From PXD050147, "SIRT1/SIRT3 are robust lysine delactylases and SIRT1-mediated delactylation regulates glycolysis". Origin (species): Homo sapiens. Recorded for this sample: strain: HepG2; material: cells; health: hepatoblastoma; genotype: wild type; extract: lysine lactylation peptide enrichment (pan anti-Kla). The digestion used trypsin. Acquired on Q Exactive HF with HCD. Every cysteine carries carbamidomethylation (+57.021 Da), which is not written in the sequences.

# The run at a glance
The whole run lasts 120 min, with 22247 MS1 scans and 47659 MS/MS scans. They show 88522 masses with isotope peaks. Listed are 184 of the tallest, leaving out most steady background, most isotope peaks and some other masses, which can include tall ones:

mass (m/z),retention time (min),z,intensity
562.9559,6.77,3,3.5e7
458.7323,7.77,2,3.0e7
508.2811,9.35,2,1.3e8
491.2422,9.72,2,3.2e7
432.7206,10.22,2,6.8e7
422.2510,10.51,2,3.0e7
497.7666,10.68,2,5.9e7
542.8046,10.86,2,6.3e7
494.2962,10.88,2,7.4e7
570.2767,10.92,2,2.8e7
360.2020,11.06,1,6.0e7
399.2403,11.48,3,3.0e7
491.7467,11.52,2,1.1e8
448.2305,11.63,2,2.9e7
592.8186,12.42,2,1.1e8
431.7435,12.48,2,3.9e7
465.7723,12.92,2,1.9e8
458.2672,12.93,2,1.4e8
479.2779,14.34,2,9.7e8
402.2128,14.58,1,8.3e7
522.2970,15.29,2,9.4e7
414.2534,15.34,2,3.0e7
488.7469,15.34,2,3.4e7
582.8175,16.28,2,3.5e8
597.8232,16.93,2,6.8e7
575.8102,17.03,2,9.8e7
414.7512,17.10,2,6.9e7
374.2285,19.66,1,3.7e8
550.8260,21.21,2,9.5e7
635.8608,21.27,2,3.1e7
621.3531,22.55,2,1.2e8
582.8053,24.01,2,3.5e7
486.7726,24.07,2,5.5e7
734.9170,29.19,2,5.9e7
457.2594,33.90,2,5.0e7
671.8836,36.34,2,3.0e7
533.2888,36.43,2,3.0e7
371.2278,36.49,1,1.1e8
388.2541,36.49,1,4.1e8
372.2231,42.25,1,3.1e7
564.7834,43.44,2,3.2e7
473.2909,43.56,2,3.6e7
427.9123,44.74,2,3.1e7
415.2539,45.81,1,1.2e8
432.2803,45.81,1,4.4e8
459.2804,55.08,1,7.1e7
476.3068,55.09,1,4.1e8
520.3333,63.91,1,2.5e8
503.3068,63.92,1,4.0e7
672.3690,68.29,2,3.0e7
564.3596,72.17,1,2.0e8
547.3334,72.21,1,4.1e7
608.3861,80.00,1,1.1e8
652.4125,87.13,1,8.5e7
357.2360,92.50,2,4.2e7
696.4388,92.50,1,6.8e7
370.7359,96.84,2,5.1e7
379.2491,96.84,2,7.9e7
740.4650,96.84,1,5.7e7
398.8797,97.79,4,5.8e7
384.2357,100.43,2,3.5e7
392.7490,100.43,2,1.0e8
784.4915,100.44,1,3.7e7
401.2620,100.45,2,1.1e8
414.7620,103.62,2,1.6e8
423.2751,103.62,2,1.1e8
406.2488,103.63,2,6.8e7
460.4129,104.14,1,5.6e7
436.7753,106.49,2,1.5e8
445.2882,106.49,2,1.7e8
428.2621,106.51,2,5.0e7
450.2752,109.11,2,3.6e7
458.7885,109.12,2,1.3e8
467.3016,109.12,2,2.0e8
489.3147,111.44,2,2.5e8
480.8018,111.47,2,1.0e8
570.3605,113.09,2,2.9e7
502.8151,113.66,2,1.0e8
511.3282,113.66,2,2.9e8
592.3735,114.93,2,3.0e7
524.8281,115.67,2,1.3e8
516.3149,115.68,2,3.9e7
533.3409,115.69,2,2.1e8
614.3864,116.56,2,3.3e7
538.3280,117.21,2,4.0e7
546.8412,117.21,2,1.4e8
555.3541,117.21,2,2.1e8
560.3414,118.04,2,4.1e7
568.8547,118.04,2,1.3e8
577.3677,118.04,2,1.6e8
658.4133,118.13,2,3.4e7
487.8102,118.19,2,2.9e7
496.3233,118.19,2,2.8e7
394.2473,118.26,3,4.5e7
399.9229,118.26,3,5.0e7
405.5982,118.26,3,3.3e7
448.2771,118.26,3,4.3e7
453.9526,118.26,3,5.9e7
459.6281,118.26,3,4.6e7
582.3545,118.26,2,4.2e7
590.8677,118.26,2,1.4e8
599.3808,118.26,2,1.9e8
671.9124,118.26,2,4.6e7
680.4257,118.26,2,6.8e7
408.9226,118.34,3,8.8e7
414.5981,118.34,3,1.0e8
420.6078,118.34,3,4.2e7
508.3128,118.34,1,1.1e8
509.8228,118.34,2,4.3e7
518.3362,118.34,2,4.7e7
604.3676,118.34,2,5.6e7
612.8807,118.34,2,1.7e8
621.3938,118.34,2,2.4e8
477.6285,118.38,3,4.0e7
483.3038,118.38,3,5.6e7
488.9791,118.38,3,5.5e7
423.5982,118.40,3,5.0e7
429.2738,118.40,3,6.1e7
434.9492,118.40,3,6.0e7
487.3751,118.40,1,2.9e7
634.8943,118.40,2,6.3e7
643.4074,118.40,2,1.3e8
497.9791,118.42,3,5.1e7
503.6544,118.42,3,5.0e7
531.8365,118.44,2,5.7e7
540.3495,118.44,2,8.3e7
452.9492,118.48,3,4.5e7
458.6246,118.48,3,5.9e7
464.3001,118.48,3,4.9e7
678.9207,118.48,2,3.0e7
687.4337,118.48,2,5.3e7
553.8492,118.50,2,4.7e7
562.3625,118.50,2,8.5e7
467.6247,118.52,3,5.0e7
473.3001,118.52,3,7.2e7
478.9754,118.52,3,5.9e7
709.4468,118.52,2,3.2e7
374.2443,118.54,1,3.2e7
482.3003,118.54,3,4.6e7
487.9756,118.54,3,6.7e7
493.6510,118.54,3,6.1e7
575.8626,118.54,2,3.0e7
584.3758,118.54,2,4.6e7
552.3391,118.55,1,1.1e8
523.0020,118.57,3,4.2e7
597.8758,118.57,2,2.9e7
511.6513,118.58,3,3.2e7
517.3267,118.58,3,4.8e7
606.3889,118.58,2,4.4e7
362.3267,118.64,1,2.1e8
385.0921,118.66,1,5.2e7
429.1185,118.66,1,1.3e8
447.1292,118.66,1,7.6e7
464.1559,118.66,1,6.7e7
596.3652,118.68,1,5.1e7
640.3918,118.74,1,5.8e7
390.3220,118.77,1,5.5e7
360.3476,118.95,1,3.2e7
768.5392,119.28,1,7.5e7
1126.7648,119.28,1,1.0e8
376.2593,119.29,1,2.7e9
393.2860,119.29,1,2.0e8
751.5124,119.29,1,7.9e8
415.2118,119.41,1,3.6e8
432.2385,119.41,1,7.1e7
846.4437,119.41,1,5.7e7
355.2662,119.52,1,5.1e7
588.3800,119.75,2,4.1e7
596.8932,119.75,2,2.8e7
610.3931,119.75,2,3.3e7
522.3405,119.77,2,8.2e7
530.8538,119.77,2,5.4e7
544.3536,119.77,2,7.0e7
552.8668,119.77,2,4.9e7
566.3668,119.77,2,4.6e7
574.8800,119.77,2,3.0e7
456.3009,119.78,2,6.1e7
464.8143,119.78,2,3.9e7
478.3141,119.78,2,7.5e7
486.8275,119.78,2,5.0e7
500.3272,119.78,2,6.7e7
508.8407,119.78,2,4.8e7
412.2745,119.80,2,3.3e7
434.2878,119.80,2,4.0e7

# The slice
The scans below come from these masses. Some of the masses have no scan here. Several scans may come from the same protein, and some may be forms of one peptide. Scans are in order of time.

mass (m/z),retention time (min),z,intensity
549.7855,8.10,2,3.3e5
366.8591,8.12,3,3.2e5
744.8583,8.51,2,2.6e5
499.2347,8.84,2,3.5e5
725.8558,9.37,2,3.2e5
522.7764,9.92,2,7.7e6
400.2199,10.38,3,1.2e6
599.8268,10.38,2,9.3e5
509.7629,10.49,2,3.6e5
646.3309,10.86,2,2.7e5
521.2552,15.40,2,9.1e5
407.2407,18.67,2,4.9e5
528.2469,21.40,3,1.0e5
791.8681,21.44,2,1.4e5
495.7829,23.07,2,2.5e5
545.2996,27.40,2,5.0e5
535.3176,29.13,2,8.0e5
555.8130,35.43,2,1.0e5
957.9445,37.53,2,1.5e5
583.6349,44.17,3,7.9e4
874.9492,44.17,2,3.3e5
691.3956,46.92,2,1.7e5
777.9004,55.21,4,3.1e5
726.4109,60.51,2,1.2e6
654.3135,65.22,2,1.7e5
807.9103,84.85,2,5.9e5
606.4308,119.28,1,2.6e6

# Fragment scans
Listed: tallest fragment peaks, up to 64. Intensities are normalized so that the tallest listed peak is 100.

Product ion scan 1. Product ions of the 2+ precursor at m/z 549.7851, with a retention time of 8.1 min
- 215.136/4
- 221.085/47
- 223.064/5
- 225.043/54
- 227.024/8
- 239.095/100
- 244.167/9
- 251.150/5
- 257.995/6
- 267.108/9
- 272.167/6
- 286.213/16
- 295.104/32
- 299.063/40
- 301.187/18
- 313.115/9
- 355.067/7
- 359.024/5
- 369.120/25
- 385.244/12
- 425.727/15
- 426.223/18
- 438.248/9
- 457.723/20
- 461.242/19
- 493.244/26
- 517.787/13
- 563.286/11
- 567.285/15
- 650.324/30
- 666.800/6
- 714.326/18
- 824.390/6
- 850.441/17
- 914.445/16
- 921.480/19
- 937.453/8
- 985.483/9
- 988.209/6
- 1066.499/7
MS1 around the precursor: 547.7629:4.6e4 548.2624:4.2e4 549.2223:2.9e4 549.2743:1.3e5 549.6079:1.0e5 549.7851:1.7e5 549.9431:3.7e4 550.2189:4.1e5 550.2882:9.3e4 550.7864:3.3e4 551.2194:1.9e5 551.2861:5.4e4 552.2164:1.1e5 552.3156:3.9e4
Top candidate: IAK[+72.0211]M[+15.9949]EHGPK
Reliability: 90%
Annotated peaks:
244.167,y_2
301.187,y_3
438.248,y_4
567.285,y_5
714.326,y_6
914.445,y_7
457.723,y_7(2+)
985.483,y_8
493.244,y_8(2+)
385.244,b_3
650.324,y_6-CH4SO
850.441,y_7-CH4SO
425.727,y_7-CH4SO(2+)
921.480,y_8-CH4SO
461.242,y_8-CH4SO(2+)
517.787,precursor-CH4SO(2+)

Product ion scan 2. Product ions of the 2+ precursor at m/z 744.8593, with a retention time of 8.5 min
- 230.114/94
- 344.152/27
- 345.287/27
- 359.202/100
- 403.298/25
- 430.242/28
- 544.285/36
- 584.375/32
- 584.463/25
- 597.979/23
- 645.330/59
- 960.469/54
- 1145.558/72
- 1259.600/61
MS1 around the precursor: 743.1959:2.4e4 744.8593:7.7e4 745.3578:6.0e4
Top candidate: TQNGQDK[+72.0211]TNAPSR
Reliability: 90%
Annotated peaks:
359.202,y_3
430.242,y_4
544.285,y_5
645.330,y_6
960.469,y_8
1145.558,y_10
1259.600,y_11
230.114,b_2

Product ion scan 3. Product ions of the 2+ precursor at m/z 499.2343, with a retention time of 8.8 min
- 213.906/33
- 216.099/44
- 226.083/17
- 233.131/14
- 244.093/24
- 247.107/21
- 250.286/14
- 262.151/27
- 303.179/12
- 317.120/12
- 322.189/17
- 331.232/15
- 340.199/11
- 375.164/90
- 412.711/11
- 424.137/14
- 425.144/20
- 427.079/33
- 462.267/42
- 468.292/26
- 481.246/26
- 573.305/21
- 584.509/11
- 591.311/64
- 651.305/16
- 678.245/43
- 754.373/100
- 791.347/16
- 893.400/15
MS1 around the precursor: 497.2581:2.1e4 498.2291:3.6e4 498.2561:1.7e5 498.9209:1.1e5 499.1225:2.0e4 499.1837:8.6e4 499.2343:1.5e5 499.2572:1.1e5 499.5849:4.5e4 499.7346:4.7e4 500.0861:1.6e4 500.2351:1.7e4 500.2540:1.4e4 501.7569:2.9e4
Top candidate: NEYEK[+72.0211]SR
Reliability: 90%
Annotated peaks:
262.151,y_2
462.267,y_3
591.311,y_4
754.373,y_5
244.093,b_2
573.305,y_4-H2O
226.083,b_2-H2O
216.099,a_2

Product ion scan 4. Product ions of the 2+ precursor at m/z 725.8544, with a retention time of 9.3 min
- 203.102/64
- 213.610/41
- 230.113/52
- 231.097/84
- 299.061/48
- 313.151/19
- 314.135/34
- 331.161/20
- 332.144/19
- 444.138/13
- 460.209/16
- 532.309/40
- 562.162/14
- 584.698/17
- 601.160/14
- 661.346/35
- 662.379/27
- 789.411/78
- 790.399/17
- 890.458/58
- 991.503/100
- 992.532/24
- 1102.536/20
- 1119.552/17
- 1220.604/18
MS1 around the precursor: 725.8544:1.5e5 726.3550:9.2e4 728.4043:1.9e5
Top candidate: TETQTTGAENK[+72.0211]AK
Reliability: 90%
Annotated peaks:
532.309,y_4
661.346,y_5
789.411,y_7
890.458,y_8
991.503,y_9
1119.552,y_10
1220.604,y_11
231.097,b_2
332.144,b_3
460.209,b_4
1102.536,y_10-NH3
314.135,b_3-H2O
203.102,a_2
230.113,internal TQ
313.151,internal TQT-H2O
331.161,internal TQT

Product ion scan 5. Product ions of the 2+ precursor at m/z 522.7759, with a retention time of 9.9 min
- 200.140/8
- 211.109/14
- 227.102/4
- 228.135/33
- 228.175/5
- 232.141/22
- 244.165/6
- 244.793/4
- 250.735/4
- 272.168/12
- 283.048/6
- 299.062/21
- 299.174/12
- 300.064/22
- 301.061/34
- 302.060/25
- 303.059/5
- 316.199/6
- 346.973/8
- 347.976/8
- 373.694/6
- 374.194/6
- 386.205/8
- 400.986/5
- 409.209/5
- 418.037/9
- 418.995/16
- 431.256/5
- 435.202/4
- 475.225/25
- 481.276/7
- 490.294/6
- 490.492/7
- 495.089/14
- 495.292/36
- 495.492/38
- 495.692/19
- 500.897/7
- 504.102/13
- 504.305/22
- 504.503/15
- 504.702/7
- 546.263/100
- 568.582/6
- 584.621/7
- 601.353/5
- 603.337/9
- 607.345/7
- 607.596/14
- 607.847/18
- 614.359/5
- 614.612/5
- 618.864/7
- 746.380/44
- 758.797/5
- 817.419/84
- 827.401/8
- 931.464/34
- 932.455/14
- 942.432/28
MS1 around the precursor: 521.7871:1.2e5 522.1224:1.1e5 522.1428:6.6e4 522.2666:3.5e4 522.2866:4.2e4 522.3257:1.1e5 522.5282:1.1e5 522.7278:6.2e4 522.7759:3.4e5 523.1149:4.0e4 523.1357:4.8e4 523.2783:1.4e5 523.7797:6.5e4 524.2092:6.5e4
Top candidate: INAK[+72.0211]ANEGR
Reliability: 75%
Annotated peaks:
232.141,y_2
475.225,y_4
546.263,y_5
746.380,y_6
373.694,y_6(2+)
817.419,y_7
409.209,y_7(2+)
931.464,y_8
228.135,b_2
299.174,b_3
211.109,b_2-NH3
481.276,b_4-H2O
200.140,a_2
386.205,internal NAK[+72.0211]

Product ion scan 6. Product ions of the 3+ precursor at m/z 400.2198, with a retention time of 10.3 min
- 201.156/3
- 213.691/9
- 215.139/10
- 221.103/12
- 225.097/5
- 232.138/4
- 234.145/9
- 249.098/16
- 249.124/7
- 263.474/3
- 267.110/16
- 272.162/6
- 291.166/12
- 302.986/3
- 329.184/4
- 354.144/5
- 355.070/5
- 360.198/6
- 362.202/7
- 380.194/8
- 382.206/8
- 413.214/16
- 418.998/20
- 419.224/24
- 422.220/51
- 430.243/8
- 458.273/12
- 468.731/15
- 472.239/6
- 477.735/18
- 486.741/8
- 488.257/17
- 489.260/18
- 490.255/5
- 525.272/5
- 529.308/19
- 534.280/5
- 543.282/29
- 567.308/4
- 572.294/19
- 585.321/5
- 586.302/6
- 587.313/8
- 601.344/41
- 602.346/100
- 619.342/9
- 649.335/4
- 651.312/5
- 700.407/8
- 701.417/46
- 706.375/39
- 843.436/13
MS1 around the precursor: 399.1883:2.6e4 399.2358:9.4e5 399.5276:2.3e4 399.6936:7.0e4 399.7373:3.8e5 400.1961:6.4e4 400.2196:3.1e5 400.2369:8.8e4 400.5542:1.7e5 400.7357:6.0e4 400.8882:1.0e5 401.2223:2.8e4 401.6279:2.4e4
Top candidate: LLEHSK[+72.0211]GAGSK
Reliability: 90%
Annotated peaks:
234.145,y_2
291.166,y_3
362.202,y_4
419.224,y_5
619.342,y_6
706.375,y_7
843.436,y_8
422.220,y_8(2+)
486.741,y_9(2+)
543.282,y_10(2+)
413.214,y_8-H2O(2+)
477.735,y_9-H2O(2+)
534.280,y_10-H2O(2+)
382.206,b_6-NH3(2+)
329.184,internal K[+72.0211]GA
380.194,internal LEH

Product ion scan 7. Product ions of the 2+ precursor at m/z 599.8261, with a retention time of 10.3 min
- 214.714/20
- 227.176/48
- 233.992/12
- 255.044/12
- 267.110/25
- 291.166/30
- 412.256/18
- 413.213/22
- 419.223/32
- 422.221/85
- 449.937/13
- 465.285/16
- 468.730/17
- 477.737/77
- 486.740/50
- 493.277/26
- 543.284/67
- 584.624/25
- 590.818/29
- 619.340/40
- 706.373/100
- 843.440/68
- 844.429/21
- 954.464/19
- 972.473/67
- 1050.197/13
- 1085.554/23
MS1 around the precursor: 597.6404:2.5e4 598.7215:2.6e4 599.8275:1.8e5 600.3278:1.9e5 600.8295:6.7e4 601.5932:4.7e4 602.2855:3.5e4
Same neutral mass as scan 6, in a different charge state and at about the same time. The peaks in common include that scan's y_3, y_5, y_6, y_7, y_8, y_8(2+), y_9(2+) and y_10(2+).
Top candidate: LLEHSK[+72.0211]GAGSK
Reliability: 90%
Annotated peaks:
291.166,y_3
419.223,y_5
619.340,y_6
706.373,y_7
843.440,y_8
422.221,y_8(2+)
972.473,y_9
486.740,y_9(2+)
1085.554,y_10
543.284,y_10(2+)
227.176,b_2
493.277,b_4
413.213,y_8-H2O(2+)
954.464,y_9-H2O
477.737,y_9-H2O(2+)
465.285,a_4
590.818,precursor-H2O(2+)
267.110,internal EH

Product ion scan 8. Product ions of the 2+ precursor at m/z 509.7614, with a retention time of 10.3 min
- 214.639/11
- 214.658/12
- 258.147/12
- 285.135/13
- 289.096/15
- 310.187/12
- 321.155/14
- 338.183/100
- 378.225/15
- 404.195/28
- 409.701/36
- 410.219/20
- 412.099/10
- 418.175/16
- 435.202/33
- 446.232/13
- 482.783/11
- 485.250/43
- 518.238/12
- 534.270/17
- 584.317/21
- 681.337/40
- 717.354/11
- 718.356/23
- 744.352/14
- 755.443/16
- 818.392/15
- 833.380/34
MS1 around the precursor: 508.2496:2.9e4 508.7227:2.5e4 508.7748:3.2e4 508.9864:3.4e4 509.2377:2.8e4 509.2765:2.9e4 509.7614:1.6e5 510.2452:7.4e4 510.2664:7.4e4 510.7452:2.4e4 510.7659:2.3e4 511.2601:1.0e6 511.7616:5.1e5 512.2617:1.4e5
Top candidate: K[+72.0211]HFVCQK
Reliability: 90%
Annotated peaks:
435.202,y_3
534.270,y_4
681.337,y_5
818.392,y_6
409.701,y_6(2+)
338.183,b_2
485.250,b_3
584.317,b_4
744.352,b_5
258.147,y_2-NH3
418.175,y_3-NH3
321.155,b_2-NH3
310.187,a_2
285.135,internal HF
289.096,internal CQ

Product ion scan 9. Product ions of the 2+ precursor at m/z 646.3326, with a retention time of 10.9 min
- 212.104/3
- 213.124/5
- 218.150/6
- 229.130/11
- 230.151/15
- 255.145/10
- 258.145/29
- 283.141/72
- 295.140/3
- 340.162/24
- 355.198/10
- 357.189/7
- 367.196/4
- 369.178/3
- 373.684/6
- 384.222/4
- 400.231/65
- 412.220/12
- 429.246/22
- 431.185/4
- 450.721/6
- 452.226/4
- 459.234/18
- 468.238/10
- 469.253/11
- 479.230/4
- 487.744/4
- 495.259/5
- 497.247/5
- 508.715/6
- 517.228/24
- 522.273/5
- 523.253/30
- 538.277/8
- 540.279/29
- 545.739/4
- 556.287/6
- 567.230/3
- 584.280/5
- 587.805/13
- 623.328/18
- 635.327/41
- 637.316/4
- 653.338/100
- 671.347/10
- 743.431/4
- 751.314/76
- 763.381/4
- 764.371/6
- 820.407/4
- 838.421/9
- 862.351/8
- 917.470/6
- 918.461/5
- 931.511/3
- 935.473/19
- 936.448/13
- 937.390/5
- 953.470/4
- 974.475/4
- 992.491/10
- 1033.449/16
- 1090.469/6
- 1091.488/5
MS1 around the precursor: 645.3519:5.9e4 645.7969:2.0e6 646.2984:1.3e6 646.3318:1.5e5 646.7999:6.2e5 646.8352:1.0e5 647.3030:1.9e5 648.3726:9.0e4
Top candidate: K[+72.0211]CSTPEEIKK
Reliability: 25%
Annotated peaks:
743.431,y_6
931.511,y_8
637.316,precursor-H2O(2+)

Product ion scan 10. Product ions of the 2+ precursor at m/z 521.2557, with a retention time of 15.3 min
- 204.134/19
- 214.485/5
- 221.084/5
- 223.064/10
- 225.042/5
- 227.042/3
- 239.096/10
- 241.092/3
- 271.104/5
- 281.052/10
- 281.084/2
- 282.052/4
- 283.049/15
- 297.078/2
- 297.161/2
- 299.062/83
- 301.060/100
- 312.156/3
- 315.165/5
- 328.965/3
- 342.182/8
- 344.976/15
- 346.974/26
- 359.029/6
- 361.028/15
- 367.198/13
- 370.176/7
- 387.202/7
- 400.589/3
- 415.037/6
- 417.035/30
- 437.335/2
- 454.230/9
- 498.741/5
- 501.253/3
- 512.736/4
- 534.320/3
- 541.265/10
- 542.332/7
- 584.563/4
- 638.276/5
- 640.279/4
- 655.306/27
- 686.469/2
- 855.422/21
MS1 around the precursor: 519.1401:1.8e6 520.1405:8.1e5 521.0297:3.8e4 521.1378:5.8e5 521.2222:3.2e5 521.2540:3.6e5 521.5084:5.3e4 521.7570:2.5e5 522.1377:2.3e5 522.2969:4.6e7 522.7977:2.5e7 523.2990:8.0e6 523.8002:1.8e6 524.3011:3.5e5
Top candidate: WK[+72.0211]NSSYGK
Reliability: 90%
Annotated peaks:
204.134,y_2
367.198,y_3
454.230,y_4
541.265,y_5
655.306,y_6
855.422,y_7
387.202,b_2
501.253,b_3
638.276,y_6-NH3
370.176,b_2-NH3
512.736,precursor-NH3(2+)

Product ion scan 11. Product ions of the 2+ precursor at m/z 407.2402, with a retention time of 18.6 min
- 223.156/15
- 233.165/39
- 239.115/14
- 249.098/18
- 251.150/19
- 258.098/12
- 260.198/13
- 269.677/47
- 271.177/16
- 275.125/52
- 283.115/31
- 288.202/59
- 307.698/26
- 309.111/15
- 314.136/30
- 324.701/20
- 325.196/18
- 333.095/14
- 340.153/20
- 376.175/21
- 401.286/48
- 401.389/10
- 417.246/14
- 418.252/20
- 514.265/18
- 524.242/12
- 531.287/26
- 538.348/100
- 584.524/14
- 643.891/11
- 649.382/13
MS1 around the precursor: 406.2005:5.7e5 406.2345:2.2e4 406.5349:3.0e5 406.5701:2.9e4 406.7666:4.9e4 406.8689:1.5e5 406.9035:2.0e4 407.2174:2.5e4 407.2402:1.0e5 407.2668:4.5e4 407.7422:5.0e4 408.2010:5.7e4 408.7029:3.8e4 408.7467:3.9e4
Top candidate: unknown

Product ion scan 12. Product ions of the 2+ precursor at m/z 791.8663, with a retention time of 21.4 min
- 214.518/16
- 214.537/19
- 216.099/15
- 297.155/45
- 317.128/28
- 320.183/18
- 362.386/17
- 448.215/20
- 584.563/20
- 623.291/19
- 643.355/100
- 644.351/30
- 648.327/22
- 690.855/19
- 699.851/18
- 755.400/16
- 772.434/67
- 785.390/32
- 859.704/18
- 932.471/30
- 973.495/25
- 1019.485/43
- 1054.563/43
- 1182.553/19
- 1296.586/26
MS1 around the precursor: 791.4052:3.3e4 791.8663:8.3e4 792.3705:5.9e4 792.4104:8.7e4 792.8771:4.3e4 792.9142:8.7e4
Top candidate: ASGANYSFHK[+72.0211]ESGR
Reliability: 90%
Annotated peaks:
448.215,y_4
648.327,y_5
785.390,y_6
932.471,y_7
1019.485,y_8
1182.553,y_9
1296.586,y_10
216.099,b_3

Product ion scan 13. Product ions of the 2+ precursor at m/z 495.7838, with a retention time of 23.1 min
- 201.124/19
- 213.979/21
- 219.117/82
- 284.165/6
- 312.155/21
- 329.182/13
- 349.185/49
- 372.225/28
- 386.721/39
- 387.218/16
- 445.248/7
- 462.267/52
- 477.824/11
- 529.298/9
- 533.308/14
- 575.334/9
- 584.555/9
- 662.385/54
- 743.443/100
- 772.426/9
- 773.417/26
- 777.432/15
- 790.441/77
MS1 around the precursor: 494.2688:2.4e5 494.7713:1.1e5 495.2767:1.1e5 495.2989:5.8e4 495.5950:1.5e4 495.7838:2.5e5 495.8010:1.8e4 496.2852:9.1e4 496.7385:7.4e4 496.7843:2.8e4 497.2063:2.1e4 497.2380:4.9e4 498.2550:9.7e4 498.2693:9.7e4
Top candidate: SLQK[+72.0211]LSSR
Reliability: 90%
Annotated peaks:
349.185,y_3
462.267,y_4
662.385,y_5
790.441,y_6
201.124,b_2
329.182,b_3
529.298,b_4
772.426,y_6-H2O
773.417,y_6-NH3
386.721,y_6-H2O(2+)
312.155,b_3-NH3

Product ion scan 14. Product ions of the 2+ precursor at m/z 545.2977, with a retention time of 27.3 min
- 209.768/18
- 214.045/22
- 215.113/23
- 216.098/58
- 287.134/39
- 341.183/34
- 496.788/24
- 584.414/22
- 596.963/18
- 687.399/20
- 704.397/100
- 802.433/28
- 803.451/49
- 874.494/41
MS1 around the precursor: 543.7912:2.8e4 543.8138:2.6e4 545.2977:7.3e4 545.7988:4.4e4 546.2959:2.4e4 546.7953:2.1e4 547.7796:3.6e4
Top candidate: TNAVSEIK[+72.0211]R
Reliability: 40%
Annotated peaks:
704.397,y_5
803.451,y_6
874.494,y_7
216.098,b_2
287.134,b_3

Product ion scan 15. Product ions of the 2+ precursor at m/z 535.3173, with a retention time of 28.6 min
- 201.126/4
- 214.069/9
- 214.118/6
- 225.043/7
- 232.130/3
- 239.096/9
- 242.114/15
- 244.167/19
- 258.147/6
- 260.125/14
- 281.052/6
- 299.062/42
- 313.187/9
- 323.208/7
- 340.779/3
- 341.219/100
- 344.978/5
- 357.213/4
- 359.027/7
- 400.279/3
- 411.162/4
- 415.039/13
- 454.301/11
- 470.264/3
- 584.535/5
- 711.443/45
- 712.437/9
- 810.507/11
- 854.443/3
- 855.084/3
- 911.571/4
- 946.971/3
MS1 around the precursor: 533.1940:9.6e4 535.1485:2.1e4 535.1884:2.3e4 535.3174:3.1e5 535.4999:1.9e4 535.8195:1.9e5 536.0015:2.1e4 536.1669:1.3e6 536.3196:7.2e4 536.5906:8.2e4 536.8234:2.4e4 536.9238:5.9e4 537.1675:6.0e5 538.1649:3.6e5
Top candidate: TGTVGK[+72.0211]LPPK
Reliability: 90%
Annotated peaks:
244.167,y_2
341.219,y_3
454.301,y_4
711.443,y_6
810.507,y_7
260.125,b_3
323.208,y_3-H2O
242.114,b_3-H2O
232.130,a_3
201.126,internal TV
258.147,internal GK[+72.0211]
357.213,internal VGK[+72.0211]

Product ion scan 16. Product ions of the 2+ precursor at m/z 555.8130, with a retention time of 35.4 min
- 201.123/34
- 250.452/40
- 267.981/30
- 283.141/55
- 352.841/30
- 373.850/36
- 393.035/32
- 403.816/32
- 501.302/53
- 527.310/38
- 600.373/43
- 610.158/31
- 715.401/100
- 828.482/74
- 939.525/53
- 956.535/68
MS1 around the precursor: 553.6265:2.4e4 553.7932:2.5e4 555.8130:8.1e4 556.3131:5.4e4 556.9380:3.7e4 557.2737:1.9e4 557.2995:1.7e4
Top candidate: GPQIDVK[+72.0211]GPK
Reliability: 35%
Also possible: GPQLDVK[+72.0211]GPK [35%]
The I/L forms fit the peaks equally well.
Annotated peaks, taking the likeliest candidate:
501.302,y_4
600.373,y_5
715.401,y_6
828.482,y_7
956.535,y_8
527.310,y_9(2+)
283.141,b_3
939.525,y_8-NH3

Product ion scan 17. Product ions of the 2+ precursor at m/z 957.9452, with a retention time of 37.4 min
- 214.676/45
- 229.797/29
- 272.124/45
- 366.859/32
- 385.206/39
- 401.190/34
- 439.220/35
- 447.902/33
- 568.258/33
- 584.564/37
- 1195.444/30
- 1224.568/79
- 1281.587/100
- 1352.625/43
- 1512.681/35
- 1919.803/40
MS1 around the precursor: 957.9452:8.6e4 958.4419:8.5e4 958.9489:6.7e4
Top candidate: TTSLCAGPSASK[+72.0211]NEYEK
Reliability: 40%
Annotated peaks:
439.220,y_3
568.258,y_4
1224.568,y_10
1281.587,y_11
1352.625,y_12
272.124,b_3-H2O
385.206,b_4-H2O

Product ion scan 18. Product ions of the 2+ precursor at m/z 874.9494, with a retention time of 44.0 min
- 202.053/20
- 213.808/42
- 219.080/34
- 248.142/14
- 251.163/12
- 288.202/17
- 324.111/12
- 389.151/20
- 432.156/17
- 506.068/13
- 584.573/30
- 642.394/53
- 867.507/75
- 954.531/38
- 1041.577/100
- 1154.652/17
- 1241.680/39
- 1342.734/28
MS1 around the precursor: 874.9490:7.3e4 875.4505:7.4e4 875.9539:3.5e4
Top candidate: AM[+15.9949]STTSISSPQPGK[+72.0211]LR
Reliability: 90%
Annotated peaks:
288.202,y_2
642.394,y_5
867.507,y_7
954.531,y_8
1041.577,y_9
1154.652,y_10
1241.680,y_11
1342.734,y_12
219.080,b_2
389.151,b_4-H2O

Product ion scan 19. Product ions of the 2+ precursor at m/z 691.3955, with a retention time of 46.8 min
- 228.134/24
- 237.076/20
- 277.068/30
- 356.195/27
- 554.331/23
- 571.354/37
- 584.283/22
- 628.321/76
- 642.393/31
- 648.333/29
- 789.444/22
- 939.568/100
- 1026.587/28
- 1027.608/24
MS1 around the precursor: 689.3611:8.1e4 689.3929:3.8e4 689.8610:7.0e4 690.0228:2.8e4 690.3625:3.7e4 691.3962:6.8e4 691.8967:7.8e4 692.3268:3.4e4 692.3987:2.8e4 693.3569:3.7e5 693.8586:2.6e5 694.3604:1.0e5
Top candidate: LNQSPSLAPVK[+72.0211]R
Reliability: 35%
Annotated peaks:
571.354,y_4
642.393,y_5
939.568,y_8
1026.587,y_9
228.134,b_2
356.195,b_3
554.331,y_4-NH3

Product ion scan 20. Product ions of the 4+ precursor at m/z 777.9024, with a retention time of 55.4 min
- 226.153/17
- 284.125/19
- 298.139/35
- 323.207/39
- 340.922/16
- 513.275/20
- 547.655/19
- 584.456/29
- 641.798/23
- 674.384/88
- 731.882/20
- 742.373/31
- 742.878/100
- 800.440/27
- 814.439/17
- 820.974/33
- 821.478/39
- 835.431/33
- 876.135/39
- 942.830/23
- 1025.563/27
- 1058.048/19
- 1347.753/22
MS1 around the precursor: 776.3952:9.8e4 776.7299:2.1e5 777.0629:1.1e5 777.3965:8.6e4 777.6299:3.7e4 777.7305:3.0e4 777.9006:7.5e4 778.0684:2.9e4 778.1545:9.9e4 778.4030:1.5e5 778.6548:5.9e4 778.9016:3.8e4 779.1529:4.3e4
Top candidate: DAPAESVAYHAQNNPPVPPKPQPK[+72.0211]VQEK
Reliability: 35%
Annotated peaks:
800.440,y_6
1025.563,y_8
513.275,y_8(2+)
1347.753,y_11
674.384,y_11(2+)
820.974,y_14(2+)
547.655,y_14(3+)
284.125,b_3
298.139,internal PAE
323.207,internal PPK
821.478,y_14(2+) 13C

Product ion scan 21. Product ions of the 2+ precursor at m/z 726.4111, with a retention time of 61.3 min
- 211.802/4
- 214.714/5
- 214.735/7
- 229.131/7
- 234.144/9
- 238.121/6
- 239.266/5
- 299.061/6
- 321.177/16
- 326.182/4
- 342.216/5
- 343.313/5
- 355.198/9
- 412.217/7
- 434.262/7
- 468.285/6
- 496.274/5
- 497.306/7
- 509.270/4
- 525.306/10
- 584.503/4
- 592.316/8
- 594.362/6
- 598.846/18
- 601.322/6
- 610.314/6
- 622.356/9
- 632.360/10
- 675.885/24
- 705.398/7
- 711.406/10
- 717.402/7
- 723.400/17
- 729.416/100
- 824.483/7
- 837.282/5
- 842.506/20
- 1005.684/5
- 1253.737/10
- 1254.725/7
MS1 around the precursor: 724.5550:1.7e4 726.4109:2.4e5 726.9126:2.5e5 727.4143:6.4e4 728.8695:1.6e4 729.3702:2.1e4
Top candidate: TPGPGK[+72.0211]LPPTLSSK
Reliability: 90%
Annotated peaks:
234.144,y_2
321.177,y_3
434.262,y_4
632.360,y_6
729.416,y_7
842.506,y_8
598.846,y_11(2+)
675.885,y_13(2+)
610.314,b_6
723.400,b_7
711.406,y_7-H2O
824.483,y_8-H2O
238.121,b_3-H2O
592.316,b_6-H2O
705.398,b_7-H2O
601.322,b_12-NH3(2+)
717.402,precursor-H2O(2+)
355.198,internal PGK[+72.0211]
412.217,internal GPGK[+72.0211]
496.274,internal PPTLS
509.270,internal PGPGK[+72.0211]
622.356,internal PGPGK[+72.0211]L

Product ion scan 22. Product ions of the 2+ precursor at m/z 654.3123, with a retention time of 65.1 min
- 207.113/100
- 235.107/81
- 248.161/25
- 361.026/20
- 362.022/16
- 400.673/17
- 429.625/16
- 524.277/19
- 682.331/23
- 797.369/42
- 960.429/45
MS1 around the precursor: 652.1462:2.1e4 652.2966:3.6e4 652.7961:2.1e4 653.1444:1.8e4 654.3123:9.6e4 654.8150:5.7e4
Top candidate: YALYDASFETK
Reliability: 99%
Annotated peaks:
248.161,y_2
524.277,y_4
682.331,y_6
797.369,y_7
960.429,y_8
235.107,b_2
207.113,a_2

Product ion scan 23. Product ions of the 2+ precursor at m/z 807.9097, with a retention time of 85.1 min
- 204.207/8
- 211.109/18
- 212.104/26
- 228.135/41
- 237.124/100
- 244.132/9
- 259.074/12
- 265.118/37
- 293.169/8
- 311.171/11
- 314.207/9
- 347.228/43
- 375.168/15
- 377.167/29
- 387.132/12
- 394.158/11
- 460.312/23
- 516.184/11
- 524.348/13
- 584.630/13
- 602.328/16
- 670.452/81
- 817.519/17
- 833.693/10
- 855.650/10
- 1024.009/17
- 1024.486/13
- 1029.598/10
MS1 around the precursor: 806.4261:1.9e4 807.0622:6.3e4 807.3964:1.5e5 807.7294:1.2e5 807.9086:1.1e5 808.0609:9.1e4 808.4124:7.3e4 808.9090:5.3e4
Top candidate: TYEQM[+15.9949]EFPLLK[+72.0211]K
Reliability: 80%
Also possible: TYEQM[+15.9949]EFPLLKK[+72.0211] [10%]
The doubt is over which residue is modified.
Annotated peaks, taking the likeliest candidate:
347.228,y_2
460.312,y_3
670.452,y_5
817.519,y_6
265.118,b_2
394.158,b_3
1029.598,y_8-CH4SO
602.328,y_9-H2O(2+)
237.124,a_2
314.207,internal LK[+72.0211]
524.348,internal PLLK[+72.0211]

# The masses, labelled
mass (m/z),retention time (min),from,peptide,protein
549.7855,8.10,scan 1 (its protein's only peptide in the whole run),IAK[+72.0211]M[+15.9949]EHGPK,SRFBP1 (rests on one peptide)
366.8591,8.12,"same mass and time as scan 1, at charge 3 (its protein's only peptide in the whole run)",IAK[+72.0211]M[+15.9949]EHGPK,SRFBP1 (rests on one peptide)
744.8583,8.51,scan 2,TQNGQDK[+72.0211]TNAPSR,ADNP
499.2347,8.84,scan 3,NEYEK[+72.0211]SR,SLC4A1AP
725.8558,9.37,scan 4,TETQTTGAENK[+72.0211]AK,SLC4A1AP
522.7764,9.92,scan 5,INAK[+72.0211]ANEGR (uncertain),"BAG2, if the peptide is right"
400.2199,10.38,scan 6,LLEHSK[+72.0211]GAGSK,BAG2
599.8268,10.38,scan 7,LLEHSK[+72.0211]GAGSK,BAG2
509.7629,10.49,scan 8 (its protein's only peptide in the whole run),K[+72.0211]HFVCQK,PIP4K2B (rests on one peptide)
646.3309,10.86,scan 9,K[+72.0211]CSTPEEIKK (only a guess),"DSTN, if the peptide is right"
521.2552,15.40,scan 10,WK[+72.0211]NSSYGK,ADNP
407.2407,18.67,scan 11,unknown,-
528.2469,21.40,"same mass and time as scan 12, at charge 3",ASGANYSFHK[+72.0211]ESGR,DBNL
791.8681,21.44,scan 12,ASGANYSFHK[+72.0211]ESGR,DBNL
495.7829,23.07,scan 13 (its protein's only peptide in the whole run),SLQK[+72.0211]LSSR,BMP2KL (or a close relative) (rests on one peptide)
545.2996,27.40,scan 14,TNAVSEIK[+72.0211]R (only a guess),"DBNL, if the peptide is right"
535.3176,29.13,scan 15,TGTVGK[+72.0211]LPPK,SLC4A1AP
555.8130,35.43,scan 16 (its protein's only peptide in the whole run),GPQIDVK[+72.0211]GPK (only a guess),"AHNAK2, if the peptide is right (rests on one peptide)"
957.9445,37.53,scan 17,TTSLCAGPSASK[+72.0211]NEYEK (only a guess),"SLC4A1AP, if the peptide is right"
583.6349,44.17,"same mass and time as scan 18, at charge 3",AM[+15.9949]STTSISSPQPGK[+72.0211]LR,DBNL
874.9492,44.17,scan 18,AM[+15.9949]STTSISSPQPGK[+72.0211]LR,DBNL
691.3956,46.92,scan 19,LNQSPSLAPVK[+72.0211]R (only a guess),"ADNP, if the peptide is right"
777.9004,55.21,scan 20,DAPAESVAYHAQNNPPVPPKPQPK[+72.0211]VQEK (only a guess),"ADNP, if the peptide is right"
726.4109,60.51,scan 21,TPGPGK[+72.0211]LPPTLSSK,SLC4A1AP
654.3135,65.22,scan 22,YALYDASFETK,DSTN
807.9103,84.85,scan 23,TYEQM[+15.9949]EFPLLK[+72.0211]K (site uncertain),ADNP
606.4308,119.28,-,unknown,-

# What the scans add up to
- Scans 2, 10 and 23: 3 peptides of Activity-dependent neuroprotector homeobox protein (ADNP, Q9H2P0). These scans cover residues 693-705, 718-729 and 1028-1035 of its 1102 residues. Scans 19 and 20 may belong here too.
- Scans 3, 4, 15 and 21: 4 peptides of Kanadaptin (SLC4A1AP, Q9BWU0). These scans cover residues 535-547, 567-576, 684-690 and 698-711 of its 742 residues. Scan 17 may belong here too.
- Scans 12 and 18: 2 peptides of Drebrin-like protein (DBNL, Q9UJU6). These scans cover residues 135-148 and 267-282 of its 430 residues. Scan 14 may belong here too.